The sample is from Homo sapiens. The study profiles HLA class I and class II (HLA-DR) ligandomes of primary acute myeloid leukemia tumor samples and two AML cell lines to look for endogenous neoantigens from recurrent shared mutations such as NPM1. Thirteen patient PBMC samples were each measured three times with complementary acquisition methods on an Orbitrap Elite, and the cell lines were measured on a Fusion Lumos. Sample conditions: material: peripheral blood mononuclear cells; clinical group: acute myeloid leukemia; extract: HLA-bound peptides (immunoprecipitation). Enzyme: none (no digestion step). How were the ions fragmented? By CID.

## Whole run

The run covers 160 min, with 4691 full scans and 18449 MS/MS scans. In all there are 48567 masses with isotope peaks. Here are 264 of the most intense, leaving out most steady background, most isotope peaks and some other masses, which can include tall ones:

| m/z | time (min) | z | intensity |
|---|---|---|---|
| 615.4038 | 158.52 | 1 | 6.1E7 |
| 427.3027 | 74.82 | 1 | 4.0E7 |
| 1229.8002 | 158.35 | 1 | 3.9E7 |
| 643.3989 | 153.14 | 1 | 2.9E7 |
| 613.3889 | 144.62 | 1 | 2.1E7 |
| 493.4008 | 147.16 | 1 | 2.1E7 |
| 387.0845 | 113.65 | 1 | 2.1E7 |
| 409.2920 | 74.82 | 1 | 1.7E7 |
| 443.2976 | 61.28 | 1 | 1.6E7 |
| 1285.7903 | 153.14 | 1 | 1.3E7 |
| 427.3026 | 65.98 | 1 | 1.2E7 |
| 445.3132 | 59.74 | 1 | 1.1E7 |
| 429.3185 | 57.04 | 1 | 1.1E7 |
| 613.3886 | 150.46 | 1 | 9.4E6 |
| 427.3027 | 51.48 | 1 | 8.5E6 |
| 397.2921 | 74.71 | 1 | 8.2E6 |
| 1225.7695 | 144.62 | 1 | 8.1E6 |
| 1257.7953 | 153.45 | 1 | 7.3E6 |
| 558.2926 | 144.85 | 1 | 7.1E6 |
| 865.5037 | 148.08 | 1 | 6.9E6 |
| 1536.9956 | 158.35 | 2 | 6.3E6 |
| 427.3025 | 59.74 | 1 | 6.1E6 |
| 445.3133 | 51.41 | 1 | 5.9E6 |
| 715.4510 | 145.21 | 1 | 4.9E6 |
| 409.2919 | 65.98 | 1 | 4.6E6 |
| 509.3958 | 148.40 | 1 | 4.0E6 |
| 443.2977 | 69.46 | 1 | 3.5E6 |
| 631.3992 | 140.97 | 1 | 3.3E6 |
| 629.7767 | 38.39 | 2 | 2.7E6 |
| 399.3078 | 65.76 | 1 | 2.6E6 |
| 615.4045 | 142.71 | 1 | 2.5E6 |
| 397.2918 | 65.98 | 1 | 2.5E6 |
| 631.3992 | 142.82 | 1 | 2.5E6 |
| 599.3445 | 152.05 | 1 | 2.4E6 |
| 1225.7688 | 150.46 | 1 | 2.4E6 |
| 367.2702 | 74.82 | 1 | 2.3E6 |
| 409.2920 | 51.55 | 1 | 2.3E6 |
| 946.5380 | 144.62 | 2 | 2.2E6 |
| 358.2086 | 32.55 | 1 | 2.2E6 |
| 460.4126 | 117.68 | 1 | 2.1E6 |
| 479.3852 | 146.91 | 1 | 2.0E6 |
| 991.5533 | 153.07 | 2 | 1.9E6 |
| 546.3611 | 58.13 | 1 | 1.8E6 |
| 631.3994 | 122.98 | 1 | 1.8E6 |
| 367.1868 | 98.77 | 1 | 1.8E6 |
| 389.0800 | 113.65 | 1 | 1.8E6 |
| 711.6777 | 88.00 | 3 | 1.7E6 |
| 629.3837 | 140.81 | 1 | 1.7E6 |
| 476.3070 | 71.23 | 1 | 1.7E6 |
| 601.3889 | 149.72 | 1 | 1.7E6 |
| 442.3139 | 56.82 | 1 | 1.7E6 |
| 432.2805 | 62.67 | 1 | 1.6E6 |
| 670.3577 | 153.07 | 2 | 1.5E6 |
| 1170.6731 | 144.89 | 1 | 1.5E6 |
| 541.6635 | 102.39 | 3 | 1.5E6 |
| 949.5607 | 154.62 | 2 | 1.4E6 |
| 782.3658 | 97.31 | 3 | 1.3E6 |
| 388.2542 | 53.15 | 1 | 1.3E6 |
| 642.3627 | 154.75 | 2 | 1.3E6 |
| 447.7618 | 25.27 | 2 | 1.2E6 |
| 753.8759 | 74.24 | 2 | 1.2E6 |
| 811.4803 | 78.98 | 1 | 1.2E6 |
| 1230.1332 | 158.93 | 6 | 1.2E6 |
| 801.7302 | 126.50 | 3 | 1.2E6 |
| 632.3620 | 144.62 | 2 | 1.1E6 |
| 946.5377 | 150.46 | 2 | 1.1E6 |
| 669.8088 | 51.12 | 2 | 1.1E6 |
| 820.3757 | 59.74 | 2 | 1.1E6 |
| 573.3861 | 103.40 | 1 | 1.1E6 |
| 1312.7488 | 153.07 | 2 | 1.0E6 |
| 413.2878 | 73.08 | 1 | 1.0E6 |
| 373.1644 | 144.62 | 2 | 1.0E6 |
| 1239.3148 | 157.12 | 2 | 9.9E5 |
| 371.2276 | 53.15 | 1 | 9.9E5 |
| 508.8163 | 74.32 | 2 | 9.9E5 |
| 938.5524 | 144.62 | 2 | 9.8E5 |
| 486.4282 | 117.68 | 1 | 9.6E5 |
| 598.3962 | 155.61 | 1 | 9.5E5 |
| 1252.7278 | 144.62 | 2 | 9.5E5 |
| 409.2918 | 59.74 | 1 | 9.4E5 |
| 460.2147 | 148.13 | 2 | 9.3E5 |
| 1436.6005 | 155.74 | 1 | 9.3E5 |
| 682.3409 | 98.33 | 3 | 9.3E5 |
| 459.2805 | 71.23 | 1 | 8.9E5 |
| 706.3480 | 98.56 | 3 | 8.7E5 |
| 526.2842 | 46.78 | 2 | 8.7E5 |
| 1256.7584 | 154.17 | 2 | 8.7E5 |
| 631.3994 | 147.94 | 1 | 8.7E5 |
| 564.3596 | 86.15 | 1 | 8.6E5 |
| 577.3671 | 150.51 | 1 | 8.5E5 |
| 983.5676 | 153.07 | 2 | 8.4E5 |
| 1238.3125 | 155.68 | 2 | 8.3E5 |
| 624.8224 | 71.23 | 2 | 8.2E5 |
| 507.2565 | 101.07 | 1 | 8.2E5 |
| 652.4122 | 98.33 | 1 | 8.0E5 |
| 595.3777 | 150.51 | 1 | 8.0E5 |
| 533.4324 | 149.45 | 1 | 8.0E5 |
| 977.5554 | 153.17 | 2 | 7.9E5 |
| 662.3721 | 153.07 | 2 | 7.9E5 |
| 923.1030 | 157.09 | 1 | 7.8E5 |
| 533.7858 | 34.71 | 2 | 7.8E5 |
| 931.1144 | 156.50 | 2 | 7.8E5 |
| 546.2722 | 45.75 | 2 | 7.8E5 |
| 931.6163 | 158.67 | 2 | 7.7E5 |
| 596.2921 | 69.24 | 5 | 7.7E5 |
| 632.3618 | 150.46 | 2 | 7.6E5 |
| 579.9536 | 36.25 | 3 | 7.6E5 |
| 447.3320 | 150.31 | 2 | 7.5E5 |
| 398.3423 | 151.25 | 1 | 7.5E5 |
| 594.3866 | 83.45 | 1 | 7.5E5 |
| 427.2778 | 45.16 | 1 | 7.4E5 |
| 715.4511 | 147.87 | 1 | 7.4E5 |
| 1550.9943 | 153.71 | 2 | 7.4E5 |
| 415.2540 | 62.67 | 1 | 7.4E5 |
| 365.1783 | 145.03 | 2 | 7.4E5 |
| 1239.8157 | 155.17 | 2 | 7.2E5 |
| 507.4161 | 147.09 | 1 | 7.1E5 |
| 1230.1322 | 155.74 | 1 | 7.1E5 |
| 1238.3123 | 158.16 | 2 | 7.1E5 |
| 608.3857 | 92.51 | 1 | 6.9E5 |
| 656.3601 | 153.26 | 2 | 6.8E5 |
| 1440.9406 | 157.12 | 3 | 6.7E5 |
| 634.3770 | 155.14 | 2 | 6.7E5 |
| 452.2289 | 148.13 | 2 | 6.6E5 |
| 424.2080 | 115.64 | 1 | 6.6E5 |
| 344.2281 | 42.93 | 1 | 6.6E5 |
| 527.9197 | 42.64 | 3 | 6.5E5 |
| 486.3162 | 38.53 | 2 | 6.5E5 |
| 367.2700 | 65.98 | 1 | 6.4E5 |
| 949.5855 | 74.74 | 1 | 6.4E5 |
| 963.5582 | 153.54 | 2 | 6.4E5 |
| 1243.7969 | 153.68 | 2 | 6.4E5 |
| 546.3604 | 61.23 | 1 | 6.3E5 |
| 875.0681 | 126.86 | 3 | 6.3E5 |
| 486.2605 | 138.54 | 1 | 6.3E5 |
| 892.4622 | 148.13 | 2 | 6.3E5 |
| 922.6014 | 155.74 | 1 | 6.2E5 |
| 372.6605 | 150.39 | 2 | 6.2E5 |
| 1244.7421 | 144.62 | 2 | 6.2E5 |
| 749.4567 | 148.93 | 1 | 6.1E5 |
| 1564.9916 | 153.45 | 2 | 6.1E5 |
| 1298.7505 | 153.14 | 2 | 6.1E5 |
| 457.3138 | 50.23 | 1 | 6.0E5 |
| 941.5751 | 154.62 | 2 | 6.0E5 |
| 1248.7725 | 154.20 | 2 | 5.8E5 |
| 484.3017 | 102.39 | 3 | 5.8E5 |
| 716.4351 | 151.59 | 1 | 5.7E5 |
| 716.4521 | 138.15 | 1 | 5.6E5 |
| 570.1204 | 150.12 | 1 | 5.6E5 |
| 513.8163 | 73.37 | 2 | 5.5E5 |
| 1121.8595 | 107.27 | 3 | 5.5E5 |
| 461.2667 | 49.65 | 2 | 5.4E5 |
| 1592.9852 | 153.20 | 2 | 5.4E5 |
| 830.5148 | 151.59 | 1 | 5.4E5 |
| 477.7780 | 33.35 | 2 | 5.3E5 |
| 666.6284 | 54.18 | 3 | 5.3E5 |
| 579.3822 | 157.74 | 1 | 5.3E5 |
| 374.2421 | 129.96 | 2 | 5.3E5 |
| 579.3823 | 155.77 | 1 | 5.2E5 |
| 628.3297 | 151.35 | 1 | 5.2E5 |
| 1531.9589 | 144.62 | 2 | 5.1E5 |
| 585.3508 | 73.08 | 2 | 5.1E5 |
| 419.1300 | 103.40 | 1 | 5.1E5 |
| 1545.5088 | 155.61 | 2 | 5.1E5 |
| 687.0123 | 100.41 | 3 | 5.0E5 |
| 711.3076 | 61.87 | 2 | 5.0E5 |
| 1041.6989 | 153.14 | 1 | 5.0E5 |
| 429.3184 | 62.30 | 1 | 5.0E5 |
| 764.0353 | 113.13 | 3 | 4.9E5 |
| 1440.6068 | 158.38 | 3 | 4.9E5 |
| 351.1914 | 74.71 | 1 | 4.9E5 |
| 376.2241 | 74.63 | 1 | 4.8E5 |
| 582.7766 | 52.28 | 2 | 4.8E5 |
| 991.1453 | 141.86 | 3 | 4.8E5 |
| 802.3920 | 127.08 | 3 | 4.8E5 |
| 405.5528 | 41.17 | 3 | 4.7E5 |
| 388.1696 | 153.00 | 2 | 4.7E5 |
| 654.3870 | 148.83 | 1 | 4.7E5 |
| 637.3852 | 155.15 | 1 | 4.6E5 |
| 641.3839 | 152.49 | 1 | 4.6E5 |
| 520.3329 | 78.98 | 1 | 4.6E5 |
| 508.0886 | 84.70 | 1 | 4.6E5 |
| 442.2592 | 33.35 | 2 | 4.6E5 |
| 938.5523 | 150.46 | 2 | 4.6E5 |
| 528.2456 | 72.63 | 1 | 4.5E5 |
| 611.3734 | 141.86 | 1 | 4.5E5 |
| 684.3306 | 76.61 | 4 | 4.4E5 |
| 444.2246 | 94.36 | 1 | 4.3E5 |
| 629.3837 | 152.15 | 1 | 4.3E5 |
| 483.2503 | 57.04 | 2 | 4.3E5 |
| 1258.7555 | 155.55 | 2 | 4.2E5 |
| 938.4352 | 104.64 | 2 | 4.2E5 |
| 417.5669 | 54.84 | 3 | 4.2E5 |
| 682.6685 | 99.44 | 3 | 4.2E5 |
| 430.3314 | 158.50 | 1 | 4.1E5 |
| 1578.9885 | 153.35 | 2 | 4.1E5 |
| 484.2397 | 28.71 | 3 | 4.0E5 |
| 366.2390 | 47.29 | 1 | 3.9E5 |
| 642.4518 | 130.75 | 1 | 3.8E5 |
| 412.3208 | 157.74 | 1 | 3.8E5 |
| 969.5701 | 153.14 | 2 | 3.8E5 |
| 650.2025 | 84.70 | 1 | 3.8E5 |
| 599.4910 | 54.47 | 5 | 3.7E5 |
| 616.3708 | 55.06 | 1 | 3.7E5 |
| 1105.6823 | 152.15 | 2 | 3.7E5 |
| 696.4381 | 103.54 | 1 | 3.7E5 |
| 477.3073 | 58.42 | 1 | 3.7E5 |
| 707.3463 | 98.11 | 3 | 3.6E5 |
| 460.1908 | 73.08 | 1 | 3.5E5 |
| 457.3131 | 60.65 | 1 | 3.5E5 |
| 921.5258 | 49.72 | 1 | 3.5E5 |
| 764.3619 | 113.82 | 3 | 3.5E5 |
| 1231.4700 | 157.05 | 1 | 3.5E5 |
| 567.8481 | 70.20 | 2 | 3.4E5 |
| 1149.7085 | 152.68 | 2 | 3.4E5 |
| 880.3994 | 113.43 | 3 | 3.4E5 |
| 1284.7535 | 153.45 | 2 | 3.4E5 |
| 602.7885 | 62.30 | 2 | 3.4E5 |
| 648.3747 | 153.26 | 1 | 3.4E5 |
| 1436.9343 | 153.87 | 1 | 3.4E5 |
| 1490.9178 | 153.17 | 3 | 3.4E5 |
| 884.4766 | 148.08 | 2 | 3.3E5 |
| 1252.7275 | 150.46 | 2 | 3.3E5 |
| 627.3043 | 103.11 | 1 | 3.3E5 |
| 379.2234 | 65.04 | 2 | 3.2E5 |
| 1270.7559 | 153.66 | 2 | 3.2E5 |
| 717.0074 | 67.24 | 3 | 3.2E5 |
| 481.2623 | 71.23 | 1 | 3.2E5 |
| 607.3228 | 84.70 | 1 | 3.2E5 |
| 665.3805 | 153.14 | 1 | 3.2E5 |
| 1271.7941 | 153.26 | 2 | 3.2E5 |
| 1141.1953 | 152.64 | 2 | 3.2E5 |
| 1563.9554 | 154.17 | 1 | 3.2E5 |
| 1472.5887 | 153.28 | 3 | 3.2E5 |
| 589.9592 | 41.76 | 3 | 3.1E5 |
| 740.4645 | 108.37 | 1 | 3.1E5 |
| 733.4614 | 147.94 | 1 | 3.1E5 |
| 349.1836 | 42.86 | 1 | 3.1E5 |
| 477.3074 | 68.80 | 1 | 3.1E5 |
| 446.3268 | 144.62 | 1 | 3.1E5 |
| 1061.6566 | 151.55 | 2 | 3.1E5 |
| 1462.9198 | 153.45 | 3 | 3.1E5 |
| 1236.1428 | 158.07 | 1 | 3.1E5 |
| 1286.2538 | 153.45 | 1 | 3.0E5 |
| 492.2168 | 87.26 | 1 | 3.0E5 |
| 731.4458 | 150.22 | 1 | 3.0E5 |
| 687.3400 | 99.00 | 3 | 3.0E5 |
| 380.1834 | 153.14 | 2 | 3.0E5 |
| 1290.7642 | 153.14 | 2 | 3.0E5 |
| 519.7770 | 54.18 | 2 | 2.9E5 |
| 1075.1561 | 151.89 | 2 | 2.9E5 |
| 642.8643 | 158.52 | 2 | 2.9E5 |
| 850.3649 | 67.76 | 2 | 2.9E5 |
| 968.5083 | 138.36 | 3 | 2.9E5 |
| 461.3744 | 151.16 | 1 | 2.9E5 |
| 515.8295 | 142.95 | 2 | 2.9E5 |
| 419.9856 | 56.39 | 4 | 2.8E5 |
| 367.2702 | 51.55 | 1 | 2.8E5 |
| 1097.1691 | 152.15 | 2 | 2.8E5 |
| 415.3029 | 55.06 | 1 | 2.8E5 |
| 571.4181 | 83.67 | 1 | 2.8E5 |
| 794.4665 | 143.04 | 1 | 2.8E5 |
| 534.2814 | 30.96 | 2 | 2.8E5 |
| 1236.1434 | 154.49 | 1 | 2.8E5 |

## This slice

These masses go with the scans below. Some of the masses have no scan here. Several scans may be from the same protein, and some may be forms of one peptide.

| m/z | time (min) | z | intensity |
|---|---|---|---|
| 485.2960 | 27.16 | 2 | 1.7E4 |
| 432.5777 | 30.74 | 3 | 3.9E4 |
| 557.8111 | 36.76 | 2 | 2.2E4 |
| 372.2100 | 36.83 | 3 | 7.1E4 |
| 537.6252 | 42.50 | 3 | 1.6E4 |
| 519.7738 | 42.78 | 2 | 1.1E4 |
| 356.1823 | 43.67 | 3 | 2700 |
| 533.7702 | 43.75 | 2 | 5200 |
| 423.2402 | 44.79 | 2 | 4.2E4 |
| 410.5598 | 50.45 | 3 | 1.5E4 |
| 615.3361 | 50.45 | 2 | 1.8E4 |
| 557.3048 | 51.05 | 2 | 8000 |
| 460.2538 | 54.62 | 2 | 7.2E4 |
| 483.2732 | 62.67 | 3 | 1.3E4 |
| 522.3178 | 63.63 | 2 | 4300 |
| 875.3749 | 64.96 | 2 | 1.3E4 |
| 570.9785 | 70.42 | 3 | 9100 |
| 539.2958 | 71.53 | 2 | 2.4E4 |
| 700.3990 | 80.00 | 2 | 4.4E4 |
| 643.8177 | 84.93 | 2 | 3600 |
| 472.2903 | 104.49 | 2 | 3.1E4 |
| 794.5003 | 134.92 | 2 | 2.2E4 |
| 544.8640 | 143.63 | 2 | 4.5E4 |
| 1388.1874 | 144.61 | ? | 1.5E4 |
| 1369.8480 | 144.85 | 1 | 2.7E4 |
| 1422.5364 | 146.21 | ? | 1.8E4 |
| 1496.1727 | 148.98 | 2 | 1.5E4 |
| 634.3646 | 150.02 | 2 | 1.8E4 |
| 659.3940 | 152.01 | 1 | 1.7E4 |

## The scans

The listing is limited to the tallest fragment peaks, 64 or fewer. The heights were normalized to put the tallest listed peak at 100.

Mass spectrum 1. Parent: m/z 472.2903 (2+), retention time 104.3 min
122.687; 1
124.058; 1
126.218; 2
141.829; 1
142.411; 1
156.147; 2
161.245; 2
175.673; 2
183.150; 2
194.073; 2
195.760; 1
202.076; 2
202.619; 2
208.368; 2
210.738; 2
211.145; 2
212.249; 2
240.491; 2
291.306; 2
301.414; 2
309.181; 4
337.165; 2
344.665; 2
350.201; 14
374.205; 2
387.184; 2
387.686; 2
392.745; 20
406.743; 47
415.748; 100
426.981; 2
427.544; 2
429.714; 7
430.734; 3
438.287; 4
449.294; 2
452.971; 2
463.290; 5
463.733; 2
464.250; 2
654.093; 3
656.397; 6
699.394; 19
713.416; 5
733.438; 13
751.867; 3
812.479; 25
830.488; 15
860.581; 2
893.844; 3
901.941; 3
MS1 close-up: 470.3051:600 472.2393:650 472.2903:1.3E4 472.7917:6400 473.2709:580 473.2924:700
Candidate sequences:
- IPARFAGVL	high
Fragment assignments:
183.150	a2
211.145	b2
406.743	b8^2
415.748	y8^2
438.287	b4
463.290	p-H2O^2
656.397	b6
713.416	b7
733.438	y7
812.479	b8
830.488	y8

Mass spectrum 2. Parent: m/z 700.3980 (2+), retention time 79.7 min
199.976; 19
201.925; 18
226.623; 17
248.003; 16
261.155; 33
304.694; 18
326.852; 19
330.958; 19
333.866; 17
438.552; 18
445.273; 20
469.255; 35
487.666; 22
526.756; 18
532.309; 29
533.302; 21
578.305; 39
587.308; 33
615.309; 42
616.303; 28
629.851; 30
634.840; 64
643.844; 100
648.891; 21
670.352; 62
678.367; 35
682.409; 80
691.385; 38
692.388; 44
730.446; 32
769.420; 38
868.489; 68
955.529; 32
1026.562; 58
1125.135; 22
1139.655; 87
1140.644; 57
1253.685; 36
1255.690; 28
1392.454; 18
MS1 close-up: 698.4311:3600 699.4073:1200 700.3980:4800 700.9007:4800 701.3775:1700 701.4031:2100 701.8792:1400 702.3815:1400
Candidate sequences:
- RVIEGDVVSALNK	high
Fragment assignments:
261.155	y2
445.273	y4
469.255	b9-H2O^2
532.309	y5
670.352	b6
730.446	y7
769.420	b7
868.489	b8
955.529	b9
1026.562	b10
1253.685	b12

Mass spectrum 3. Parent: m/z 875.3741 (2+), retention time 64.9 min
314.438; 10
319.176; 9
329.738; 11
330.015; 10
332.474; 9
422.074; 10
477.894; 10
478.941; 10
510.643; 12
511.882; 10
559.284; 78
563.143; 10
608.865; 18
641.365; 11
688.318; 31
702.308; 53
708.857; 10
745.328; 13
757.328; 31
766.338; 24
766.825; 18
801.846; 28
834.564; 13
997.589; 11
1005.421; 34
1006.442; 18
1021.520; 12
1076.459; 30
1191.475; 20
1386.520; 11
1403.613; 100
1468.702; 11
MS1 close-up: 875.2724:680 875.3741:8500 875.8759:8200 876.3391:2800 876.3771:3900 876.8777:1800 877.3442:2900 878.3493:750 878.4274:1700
Candidate sequences:
- SMQPTEAMGEEPSRAE	fairly high
Fragment assignments:
559.284	y5
688.318	y6
702.308	y13^2
745.328	b7
757.328	b14-H2O^2
766.338	b14^2
801.846	b15^2
1005.421	y9
1076.459	y10
1191.475	b11
1403.613	y13

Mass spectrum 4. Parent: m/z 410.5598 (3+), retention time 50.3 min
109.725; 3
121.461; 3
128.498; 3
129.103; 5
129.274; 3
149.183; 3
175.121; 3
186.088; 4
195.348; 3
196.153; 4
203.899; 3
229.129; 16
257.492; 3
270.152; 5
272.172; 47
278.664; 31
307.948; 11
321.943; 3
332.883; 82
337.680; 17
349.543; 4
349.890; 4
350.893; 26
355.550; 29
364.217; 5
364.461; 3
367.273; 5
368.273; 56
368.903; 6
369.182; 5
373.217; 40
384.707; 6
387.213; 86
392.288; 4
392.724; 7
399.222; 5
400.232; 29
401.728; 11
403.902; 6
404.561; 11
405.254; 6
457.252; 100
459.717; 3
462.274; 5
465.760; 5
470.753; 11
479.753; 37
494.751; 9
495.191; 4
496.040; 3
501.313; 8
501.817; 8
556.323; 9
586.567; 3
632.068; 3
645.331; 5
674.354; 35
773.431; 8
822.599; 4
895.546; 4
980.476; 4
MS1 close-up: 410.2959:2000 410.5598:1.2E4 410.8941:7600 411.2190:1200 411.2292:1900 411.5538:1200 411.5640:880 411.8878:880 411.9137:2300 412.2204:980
Candidate sequences:
- KLYGPDVGQPR	high
Fragment assignments:
175.121	y1
186.088	internal-GQ
229.129	y4^2
270.152	y5-NH3^2
272.172	y2
278.664	y5^2
337.680	b6^2
369.182	internal-GPDV
384.707	y7^2
387.213	b7^2
400.232	y3
404.561	p-H2O^3
405.254	b3
457.252	y4
462.274	b4
470.753	b9-H2O^2
479.753	b9^2
494.751	y9^2
556.323	y5
674.354	b6
773.431	b7

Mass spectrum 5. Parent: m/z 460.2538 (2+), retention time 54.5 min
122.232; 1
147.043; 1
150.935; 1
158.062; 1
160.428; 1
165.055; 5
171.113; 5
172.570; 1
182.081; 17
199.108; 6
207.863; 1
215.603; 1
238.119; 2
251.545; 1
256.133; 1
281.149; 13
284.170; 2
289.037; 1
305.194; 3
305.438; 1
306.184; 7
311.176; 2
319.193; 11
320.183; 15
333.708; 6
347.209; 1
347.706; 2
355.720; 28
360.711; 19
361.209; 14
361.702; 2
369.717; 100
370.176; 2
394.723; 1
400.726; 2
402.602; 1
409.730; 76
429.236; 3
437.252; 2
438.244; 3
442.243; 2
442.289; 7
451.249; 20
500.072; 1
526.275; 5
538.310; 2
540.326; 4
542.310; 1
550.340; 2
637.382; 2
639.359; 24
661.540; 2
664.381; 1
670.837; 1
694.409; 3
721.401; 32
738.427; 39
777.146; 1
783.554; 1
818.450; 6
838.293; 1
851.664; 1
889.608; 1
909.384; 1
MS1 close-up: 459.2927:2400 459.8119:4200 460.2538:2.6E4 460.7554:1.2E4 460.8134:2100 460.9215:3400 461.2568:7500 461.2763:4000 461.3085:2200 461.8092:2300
Candidate sequences:
- TPGNRIVY	high
Fragment assignments:
171.113	a2
182.081	y1
199.108	b2
238.119	b3-H2O
256.133	b3
281.149	y2
311.176	b6-H2O^2
320.183	b6^2
360.711	b7-H2O^2
361.209	y6^2
369.717	b7^2
370.176	b4
409.730	y7^2
451.249	p-H2O^2
526.275	b5
538.310	internal-PGNRI
550.340	y4
637.382	internal-PGNRIV
639.359	b6
664.381	y5
721.401	y6
738.427	b7
818.450	y7

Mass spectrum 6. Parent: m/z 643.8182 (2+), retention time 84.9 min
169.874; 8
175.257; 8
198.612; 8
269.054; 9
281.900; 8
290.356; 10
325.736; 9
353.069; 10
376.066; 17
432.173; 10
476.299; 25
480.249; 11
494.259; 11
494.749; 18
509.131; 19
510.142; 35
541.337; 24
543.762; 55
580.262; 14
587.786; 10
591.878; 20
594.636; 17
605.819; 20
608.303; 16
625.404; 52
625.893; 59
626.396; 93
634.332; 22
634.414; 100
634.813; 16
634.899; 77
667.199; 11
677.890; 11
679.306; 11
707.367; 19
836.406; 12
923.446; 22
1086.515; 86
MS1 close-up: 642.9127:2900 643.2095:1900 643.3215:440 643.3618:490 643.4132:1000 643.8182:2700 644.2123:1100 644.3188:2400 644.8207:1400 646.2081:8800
Candidate sequences:
- TVYSEVQFADK	high
Fragment assignments:
480.249	y4
543.762	y9^2
580.262	b5
608.303	y5
634.813	p-H2O^2
707.367	y6
836.406	y7
923.446	y8
1086.515	y9

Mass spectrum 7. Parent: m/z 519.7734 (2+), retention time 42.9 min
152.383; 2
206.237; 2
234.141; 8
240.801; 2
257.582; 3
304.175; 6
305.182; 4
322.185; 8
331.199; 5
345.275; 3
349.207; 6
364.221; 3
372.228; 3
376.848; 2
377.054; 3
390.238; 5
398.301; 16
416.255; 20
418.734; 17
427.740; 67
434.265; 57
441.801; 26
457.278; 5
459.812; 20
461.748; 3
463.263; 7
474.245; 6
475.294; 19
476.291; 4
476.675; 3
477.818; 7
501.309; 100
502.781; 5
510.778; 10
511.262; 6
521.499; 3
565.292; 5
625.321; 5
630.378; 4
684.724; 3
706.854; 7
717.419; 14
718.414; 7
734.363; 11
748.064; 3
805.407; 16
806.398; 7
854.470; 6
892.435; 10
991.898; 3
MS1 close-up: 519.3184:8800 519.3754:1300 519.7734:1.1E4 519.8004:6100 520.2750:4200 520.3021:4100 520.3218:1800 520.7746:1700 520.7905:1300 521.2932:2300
Candidate sequences:
- RVSMPYASK	fairly high
Fragment assignments:
234.141	y2
305.182	y3
474.245	b4
510.778	p-H2O^2
511.262	p-NH3^2
565.292	y5
734.363	b6
805.407	b7
892.435	b8

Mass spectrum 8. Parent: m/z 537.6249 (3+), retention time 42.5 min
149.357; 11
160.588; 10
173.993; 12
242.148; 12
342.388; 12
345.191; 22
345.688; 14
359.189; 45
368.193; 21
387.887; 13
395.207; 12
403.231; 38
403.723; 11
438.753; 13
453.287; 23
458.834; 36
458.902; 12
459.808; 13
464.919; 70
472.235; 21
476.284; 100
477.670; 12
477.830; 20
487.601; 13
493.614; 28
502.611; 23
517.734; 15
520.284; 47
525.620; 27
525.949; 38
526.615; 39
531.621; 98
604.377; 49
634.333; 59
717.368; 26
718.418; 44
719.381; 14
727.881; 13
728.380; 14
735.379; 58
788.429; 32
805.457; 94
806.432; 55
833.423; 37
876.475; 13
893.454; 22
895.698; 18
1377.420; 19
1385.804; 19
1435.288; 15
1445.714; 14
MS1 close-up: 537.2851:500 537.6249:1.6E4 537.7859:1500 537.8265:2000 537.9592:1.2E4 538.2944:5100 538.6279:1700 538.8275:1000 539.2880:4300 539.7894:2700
Candidate sequences:
- RLSYNTASNKTRLS	high
Fragment assignments:
359.189	b6-H2O^2
368.193	b6^2
403.231	y7^2
438.753	y8^2
476.284	y4
520.284	b4
531.621	p-H2O^3
604.377	y5
634.333	b5
717.368	b6-H2O
718.418	y6
719.381	y13-NH3^2
727.881	y13^2
728.380	y13^2 M+1
735.379	b6
788.429	y7-NH3
805.457	y7
876.475	y8
893.454	b8

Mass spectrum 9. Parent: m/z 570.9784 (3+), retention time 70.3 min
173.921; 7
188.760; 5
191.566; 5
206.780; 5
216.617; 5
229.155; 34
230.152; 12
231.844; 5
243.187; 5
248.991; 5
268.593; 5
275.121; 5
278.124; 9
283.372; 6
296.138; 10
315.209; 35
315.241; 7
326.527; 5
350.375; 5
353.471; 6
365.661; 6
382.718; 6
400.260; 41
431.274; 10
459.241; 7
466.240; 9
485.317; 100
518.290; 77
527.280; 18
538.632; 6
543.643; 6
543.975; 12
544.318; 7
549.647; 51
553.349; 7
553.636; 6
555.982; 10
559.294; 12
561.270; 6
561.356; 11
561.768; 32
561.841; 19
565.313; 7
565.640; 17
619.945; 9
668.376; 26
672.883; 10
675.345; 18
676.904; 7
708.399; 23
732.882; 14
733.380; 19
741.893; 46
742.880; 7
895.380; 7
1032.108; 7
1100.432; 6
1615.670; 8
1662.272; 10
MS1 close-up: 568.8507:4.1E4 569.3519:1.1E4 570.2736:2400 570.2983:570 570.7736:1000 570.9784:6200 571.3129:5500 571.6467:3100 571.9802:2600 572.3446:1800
Candidate sequences:
- SAHAVKISIEGNKM(ox)PL	high
Fragment assignments:
229.155	y2
278.124	b3-H2O
296.138	b3
459.241	y8^2
466.240	b5
518.290	y14^3
549.647	p-CH4SO^3
559.294	y10^2
565.313	p-NH3^3
668.376	b13^2
672.883	y12^2
675.345	y6
708.399	y13^2
732.882	b14-H2O^2
733.380	b14-NH3^2
741.893	b14^2

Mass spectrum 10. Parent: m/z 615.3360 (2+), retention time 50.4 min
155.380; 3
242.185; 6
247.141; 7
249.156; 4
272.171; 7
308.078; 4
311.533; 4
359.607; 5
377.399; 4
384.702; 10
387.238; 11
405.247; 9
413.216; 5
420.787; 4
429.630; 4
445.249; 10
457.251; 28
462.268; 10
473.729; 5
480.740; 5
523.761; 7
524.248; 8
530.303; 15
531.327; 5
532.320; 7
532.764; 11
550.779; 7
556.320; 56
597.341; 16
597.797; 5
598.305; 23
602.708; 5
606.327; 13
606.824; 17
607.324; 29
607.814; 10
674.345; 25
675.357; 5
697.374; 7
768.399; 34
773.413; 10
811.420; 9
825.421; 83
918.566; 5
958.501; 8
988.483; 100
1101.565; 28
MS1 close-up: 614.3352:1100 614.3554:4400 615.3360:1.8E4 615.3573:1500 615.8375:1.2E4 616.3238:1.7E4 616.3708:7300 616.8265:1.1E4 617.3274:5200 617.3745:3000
The same neutral mass as scan 4, at another charge and at about the same time. Shared peaks include scan 4's b3, b4, b6, b7, y2, y4, y5 and y7^2.
Candidate sequences:
- KLYGPDVGQPR	high
Fragment assignments:
242.185	b2
272.171	y2
384.702	y7^2
387.238	b3-H2O
405.247	b3
413.216	y8^2
445.249	b4-NH3
457.251	y4
462.268	b4
556.320	y5
606.327	p-H2O^2
606.824	p-NH3^2
674.345	b6
768.399	y7
773.413	b7
825.421	y8
958.501	b9
988.483	y9
1101.565	y10

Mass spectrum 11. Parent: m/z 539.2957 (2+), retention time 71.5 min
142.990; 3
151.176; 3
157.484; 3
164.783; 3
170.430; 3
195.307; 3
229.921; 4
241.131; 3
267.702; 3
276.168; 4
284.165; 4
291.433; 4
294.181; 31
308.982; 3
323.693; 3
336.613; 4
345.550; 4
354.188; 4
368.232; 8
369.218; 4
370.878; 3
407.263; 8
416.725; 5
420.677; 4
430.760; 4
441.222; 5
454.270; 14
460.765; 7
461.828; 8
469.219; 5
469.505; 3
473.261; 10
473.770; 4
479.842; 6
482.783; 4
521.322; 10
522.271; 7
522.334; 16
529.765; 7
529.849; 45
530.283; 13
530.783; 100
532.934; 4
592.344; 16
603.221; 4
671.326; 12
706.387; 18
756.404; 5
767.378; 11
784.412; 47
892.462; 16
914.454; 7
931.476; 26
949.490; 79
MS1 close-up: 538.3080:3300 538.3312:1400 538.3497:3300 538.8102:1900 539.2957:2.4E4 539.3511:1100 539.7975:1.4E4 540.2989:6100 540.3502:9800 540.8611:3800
Candidate sequences:
- KGWNGQIFK	high
Fragment assignments:
276.168	y2-H2O
294.181	y2
354.188	b3-H2O
407.263	y3
469.219	b4-NH3
530.283	p-H2O^2
530.783	p-NH3^2
592.344	y5
671.326	b6
706.387	y6
767.378	b7-NH3
784.412	b7
892.462	y7
914.454	b8-NH3
931.476	b8
949.490	y8

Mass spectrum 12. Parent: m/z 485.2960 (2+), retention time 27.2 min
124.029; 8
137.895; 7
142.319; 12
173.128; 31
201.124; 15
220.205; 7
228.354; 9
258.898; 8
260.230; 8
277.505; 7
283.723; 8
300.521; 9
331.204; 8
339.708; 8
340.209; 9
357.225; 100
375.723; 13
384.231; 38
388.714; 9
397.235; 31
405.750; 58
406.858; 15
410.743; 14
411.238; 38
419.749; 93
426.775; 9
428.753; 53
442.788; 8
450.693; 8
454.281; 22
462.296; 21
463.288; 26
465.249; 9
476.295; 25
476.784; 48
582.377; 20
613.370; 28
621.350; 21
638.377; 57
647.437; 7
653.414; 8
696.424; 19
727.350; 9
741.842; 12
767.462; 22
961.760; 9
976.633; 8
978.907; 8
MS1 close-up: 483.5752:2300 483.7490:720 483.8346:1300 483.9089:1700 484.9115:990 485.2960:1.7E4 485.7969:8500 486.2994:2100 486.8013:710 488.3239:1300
Candidate sequences:
- TVRPKNAAL	high
Fragment assignments:
173.128	a2
201.124	b2
339.708	b6-H2O^2
357.225	b3
375.723	b7-NH3^2
384.231	b7^2
410.743	b8-H2O^2
411.238	b8-NH3^2
419.749	b8^2
454.281	b4
476.295	p-H2O^2
476.784	p-NH3^2
582.377	b5
613.370	y6
696.424	b6
767.462	b7

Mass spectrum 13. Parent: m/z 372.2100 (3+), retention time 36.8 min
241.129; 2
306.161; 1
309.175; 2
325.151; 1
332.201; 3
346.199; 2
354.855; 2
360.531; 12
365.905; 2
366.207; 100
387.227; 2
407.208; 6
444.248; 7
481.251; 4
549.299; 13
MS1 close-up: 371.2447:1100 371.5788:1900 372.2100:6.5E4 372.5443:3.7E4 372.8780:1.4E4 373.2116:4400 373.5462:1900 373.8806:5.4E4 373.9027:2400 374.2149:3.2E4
Candidate sequences:
- QVNRPLTMR	high
Fragment assignments:
241.129	b4-NH3^2
306.161	y2
309.175	y5^2
325.151	b3-NH3
346.199	b6-NH3^2
366.207	p-H2O^3
387.227	y6^2
407.208	y3
444.248	y7^2
481.251	b4-NH3

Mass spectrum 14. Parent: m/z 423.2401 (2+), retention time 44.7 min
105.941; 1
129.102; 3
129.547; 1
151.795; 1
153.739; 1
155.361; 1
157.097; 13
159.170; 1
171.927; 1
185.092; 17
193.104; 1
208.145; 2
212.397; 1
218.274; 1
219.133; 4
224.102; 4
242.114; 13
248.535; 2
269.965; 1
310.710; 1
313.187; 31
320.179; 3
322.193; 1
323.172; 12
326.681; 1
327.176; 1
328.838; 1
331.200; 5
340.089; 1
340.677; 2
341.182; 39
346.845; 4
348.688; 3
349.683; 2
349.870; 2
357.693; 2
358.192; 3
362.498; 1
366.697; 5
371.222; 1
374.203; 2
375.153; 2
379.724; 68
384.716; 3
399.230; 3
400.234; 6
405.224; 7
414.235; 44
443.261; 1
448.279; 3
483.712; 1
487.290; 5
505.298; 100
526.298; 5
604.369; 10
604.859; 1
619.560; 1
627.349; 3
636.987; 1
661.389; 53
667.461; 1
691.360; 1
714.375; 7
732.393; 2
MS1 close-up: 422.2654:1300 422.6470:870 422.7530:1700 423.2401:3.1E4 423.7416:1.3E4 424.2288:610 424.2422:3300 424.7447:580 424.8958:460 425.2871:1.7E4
Candidate sequences:
- SPGVGKTSL	high
Fragment assignments:
157.097	a2
185.092	b2
219.133	y2
224.102	b3-H2O
242.114	b3
313.187	a4
320.179	y3
322.193	y7-H2O^2
323.172	b4-H2O
331.200	y7^2
341.182	b4
348.688	b8-H2O^2
357.693	b8^2
374.203	internal-GKTS
379.724	y8^2
414.235	p-H2O^2
448.279	y4
487.290	y5-H2O
505.298	y5
526.298	b6
604.369	y6
627.349	b7
661.389	y7
714.375	b8

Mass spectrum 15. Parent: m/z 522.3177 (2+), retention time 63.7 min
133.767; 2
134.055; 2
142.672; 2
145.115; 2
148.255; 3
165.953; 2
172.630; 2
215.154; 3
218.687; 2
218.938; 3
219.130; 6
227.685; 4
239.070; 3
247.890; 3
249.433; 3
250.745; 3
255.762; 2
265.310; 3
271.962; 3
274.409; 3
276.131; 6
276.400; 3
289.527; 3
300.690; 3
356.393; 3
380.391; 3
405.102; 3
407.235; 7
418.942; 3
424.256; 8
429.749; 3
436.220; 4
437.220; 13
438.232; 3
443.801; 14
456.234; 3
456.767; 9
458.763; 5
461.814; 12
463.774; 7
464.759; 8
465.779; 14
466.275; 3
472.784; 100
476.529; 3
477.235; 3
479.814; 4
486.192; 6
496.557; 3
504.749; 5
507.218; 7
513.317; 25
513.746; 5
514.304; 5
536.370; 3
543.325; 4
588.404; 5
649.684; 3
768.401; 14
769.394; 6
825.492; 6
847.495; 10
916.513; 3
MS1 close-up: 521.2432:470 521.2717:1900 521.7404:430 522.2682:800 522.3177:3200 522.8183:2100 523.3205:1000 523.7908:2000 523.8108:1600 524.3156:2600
Candidate sequences:
- VPMQKKLSL	high
Fragment assignments:
219.130	y2
424.256	y7^2
456.234	b4
456.767	b8^2
463.774	y8-H2O^2
472.784	y8^2
513.317	p-H2O^2
588.404	y5
825.492	b7
847.495	y7

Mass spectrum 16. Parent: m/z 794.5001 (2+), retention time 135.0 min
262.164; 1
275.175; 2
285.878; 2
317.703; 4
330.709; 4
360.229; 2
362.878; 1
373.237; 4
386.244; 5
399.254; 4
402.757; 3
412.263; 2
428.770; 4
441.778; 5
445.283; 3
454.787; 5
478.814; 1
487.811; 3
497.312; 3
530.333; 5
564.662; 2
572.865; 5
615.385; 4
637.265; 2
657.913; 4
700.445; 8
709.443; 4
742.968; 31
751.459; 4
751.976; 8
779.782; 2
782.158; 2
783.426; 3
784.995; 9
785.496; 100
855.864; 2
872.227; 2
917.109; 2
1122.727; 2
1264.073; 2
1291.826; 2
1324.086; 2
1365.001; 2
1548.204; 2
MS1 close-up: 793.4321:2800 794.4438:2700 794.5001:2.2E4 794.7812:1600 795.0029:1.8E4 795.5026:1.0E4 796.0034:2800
Candidate sequences: not identified

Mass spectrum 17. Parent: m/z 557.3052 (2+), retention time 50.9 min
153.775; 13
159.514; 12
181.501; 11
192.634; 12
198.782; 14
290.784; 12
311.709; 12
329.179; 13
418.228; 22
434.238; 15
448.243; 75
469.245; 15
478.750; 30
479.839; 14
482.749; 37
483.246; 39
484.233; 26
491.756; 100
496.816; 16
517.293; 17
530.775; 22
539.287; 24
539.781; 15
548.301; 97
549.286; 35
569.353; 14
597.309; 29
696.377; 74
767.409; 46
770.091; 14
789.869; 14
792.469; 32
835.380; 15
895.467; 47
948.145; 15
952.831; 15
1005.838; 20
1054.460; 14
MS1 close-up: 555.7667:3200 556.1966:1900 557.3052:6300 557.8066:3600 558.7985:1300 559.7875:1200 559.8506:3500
Candidate sequences:
- GPRSAQVAQSL	high
Fragment assignments:
329.179	y3-H2O
418.228	y4
448.243	b9^2
469.245	b5
482.749	b10-H2O^2
483.246	b10-NH3^2
491.756	b10^2
517.293	y5
548.301	p-H2O^2
597.309	b6
696.377	b7
767.409	b8
895.467	b9

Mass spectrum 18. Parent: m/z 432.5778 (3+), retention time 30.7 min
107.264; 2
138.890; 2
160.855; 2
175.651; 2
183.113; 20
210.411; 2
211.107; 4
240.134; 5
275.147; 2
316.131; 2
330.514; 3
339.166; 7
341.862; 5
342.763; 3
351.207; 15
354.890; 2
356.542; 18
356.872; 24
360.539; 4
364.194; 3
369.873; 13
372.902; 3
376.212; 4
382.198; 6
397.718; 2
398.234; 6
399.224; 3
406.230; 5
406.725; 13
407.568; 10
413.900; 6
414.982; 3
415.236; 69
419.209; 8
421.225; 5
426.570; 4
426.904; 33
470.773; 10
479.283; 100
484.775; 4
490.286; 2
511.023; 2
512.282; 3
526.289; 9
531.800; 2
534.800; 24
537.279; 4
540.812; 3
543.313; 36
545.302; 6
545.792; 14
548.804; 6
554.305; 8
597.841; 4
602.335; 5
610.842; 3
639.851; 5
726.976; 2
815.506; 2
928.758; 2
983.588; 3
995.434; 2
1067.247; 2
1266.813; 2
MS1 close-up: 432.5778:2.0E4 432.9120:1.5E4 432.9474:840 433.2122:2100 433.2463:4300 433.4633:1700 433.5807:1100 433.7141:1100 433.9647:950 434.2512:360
Candidate sequences:
- (pyro)-QVQKQRARELG	high
Fragment assignments:
183.113	a2
211.107	b2
339.166	b3
351.207	y6^2
376.212	b6^2
406.230	y7-H2O^2
406.725	y7-NH3^2
415.236	y7^2
426.570	p-H2O^3
426.904	p-NH3^3
470.773	y8-NH3^2
479.283	y8^2
534.800	y9-NH3^2
543.313	y9^2
545.302	y5
545.792	b9-NH3^2
554.305	b9^2
602.335	b10-NH3^2
610.842	b10^2

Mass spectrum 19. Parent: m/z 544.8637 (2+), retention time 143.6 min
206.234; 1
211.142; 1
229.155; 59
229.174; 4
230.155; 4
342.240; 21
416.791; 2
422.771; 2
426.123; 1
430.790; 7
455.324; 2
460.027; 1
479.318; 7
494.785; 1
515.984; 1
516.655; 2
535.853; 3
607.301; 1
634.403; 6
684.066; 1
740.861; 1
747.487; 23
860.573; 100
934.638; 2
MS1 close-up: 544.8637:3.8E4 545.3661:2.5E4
Candidate sequences:
- GPPRLLLLPL	high
Fragment assignments:
211.142	y2-H2O
229.155	y2
342.240	y3
430.790	b8^2
455.324	y4
479.318	b9^2
634.403	b6
747.487	b7
860.573	b8
934.638	y8

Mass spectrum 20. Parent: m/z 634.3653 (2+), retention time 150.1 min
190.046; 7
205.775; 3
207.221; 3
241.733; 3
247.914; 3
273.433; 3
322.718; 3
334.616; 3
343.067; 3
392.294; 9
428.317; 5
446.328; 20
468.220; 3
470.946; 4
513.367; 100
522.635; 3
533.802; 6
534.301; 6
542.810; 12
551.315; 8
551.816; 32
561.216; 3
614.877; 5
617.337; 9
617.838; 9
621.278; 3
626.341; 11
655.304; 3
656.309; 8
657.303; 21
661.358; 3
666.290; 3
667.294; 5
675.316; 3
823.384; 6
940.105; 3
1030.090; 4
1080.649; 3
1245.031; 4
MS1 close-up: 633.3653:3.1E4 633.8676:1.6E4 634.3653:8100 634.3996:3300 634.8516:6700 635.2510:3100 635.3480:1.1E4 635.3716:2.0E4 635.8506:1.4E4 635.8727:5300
Candidate sequences: unassigned

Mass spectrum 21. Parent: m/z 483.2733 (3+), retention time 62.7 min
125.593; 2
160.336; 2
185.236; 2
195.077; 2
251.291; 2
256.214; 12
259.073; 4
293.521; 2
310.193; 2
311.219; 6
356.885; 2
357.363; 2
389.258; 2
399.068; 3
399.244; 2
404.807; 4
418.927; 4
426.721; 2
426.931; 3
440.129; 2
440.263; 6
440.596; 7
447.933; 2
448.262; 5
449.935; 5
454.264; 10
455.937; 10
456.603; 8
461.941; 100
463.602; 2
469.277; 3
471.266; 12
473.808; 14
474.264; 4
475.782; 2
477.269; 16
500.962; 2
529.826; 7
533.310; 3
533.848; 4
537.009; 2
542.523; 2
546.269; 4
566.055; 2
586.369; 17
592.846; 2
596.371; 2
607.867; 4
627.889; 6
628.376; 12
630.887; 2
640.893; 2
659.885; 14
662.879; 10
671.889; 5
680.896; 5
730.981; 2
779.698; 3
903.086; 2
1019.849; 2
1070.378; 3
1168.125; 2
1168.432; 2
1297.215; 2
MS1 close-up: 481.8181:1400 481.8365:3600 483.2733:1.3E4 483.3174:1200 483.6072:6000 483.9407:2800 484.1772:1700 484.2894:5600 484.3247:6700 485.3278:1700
Candidate sequences:
- (ac)-SM(ox)LRLQKRLASS	high
Fragment assignments:
259.073	b2-H2O
440.263	y11^3
440.596	y11^3 M+1
461.941	p-CH4SO^3
477.269	p-H2O^3
529.826	y9^2
533.310	y5
546.269	b4
586.369	y10^2
592.846	b9^2
627.889	y11-CH4SO^2
628.376	b10^2
659.885	y11^2
662.879	b11-H2O^2
671.889	b11^2

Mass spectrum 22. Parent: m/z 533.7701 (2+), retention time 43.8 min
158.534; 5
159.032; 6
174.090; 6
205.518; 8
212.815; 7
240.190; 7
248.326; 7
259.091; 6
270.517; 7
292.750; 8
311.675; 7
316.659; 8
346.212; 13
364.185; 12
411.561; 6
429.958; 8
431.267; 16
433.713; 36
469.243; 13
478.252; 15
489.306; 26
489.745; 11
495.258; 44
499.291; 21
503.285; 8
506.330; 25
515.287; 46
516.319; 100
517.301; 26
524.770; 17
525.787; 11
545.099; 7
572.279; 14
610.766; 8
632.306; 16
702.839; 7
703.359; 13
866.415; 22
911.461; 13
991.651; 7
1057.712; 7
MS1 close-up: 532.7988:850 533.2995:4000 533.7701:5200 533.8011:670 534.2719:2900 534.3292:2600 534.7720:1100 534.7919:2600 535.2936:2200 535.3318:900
Candidate sequences:
- SLYAHPIEH	high
Fragment assignments:
316.659	y5^2
364.185	b3
433.713	y7^2
495.258	y4
524.770	p-H2O^2
572.279	b5
632.306	y5
703.359	y6
866.415	y7
911.461	b8

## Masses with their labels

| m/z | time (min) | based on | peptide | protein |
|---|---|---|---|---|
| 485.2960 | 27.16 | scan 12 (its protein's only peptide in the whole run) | TVRPKNAAL | MYCN (rests on one peptide) |
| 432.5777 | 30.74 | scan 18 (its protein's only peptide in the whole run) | (pyro)-QVQKQRARELG | CAPN1 (rests on one peptide) |
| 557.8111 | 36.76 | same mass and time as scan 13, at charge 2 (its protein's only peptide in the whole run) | QVNRPLTMR | GATA1 (rests on one peptide) |
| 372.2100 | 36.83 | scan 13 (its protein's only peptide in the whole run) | QVNRPLTMR | GATA1 (rests on one peptide) |
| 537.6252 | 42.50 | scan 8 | RLSYNTASNKTRLS | RPL34 |
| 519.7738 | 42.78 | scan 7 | RVSMPYASK | VWF |
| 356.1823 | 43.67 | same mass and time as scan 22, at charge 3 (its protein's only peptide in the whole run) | SLYAHPIEH | FAXDC2 (rests on one peptide) |
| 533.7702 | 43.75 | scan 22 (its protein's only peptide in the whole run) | SLYAHPIEH | FAXDC2 (rests on one peptide) |
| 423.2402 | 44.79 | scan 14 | SPGVGKTSL | MDN1 |
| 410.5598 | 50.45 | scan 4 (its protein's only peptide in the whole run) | KLYGPDVGQPR | HPSE (rests on one peptide) |
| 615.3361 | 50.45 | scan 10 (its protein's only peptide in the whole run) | KLYGPDVGQPR | HPSE (rests on one peptide) |
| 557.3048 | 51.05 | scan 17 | GPRSAQVAQSL | MDN1 |
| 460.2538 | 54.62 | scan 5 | TPGNRIVY | RPL34 |
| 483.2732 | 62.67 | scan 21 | (ac)-SM(ox)LRLQKRLASS | RPL19 |
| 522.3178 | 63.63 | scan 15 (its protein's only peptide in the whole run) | VPMQKKLSL | CASS4 (rests on one peptide) |
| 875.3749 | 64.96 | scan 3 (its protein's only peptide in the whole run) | SMQPTEAMGEEPSRAE | ICAM3 (rests on one peptide) |
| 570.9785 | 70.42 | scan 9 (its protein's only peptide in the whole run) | SAHAVKISIEGNKM(ox)PL | IWS1 (rests on one peptide) |
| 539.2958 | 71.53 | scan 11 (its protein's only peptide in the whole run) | KGWNGQIFK | COL24A1 (rests on one peptide) |
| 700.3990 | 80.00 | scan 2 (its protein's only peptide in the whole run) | RVIEGDVVSALNK | LIMS1 (rests on one peptide) |
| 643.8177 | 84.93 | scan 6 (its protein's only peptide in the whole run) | TVYSEVQFADK | CD84 (rests on one peptide) |
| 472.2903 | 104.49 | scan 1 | IPARFAGVL | VWF |
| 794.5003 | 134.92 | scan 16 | unknown | - |
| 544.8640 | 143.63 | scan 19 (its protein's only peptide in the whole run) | GPPRLLLLPL | CD7 (rests on one peptide) |
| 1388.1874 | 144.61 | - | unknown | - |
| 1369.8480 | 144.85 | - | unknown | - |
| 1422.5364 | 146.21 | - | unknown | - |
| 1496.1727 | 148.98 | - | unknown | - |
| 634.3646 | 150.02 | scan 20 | unknown | - |
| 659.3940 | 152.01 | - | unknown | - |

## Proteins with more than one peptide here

- Scans 1 and 7: 2 peptides of von Willebrand factor (VWF, P04275). These scans cover residues 2-10 and 108-116 of its 2813 residues.
- Scans 5 and 8: 2 peptides of Large ribosomal subunit protein eL34 (RPL34, P49207). These scans cover residues 10-23 and 25-32 of its 117 residues.
- Scans 14 and 17: 2 peptides of Midasin (MDN1, Q9NU22). These scans cover residues 1754-1762 and 3358-3368 of its 5596 residues.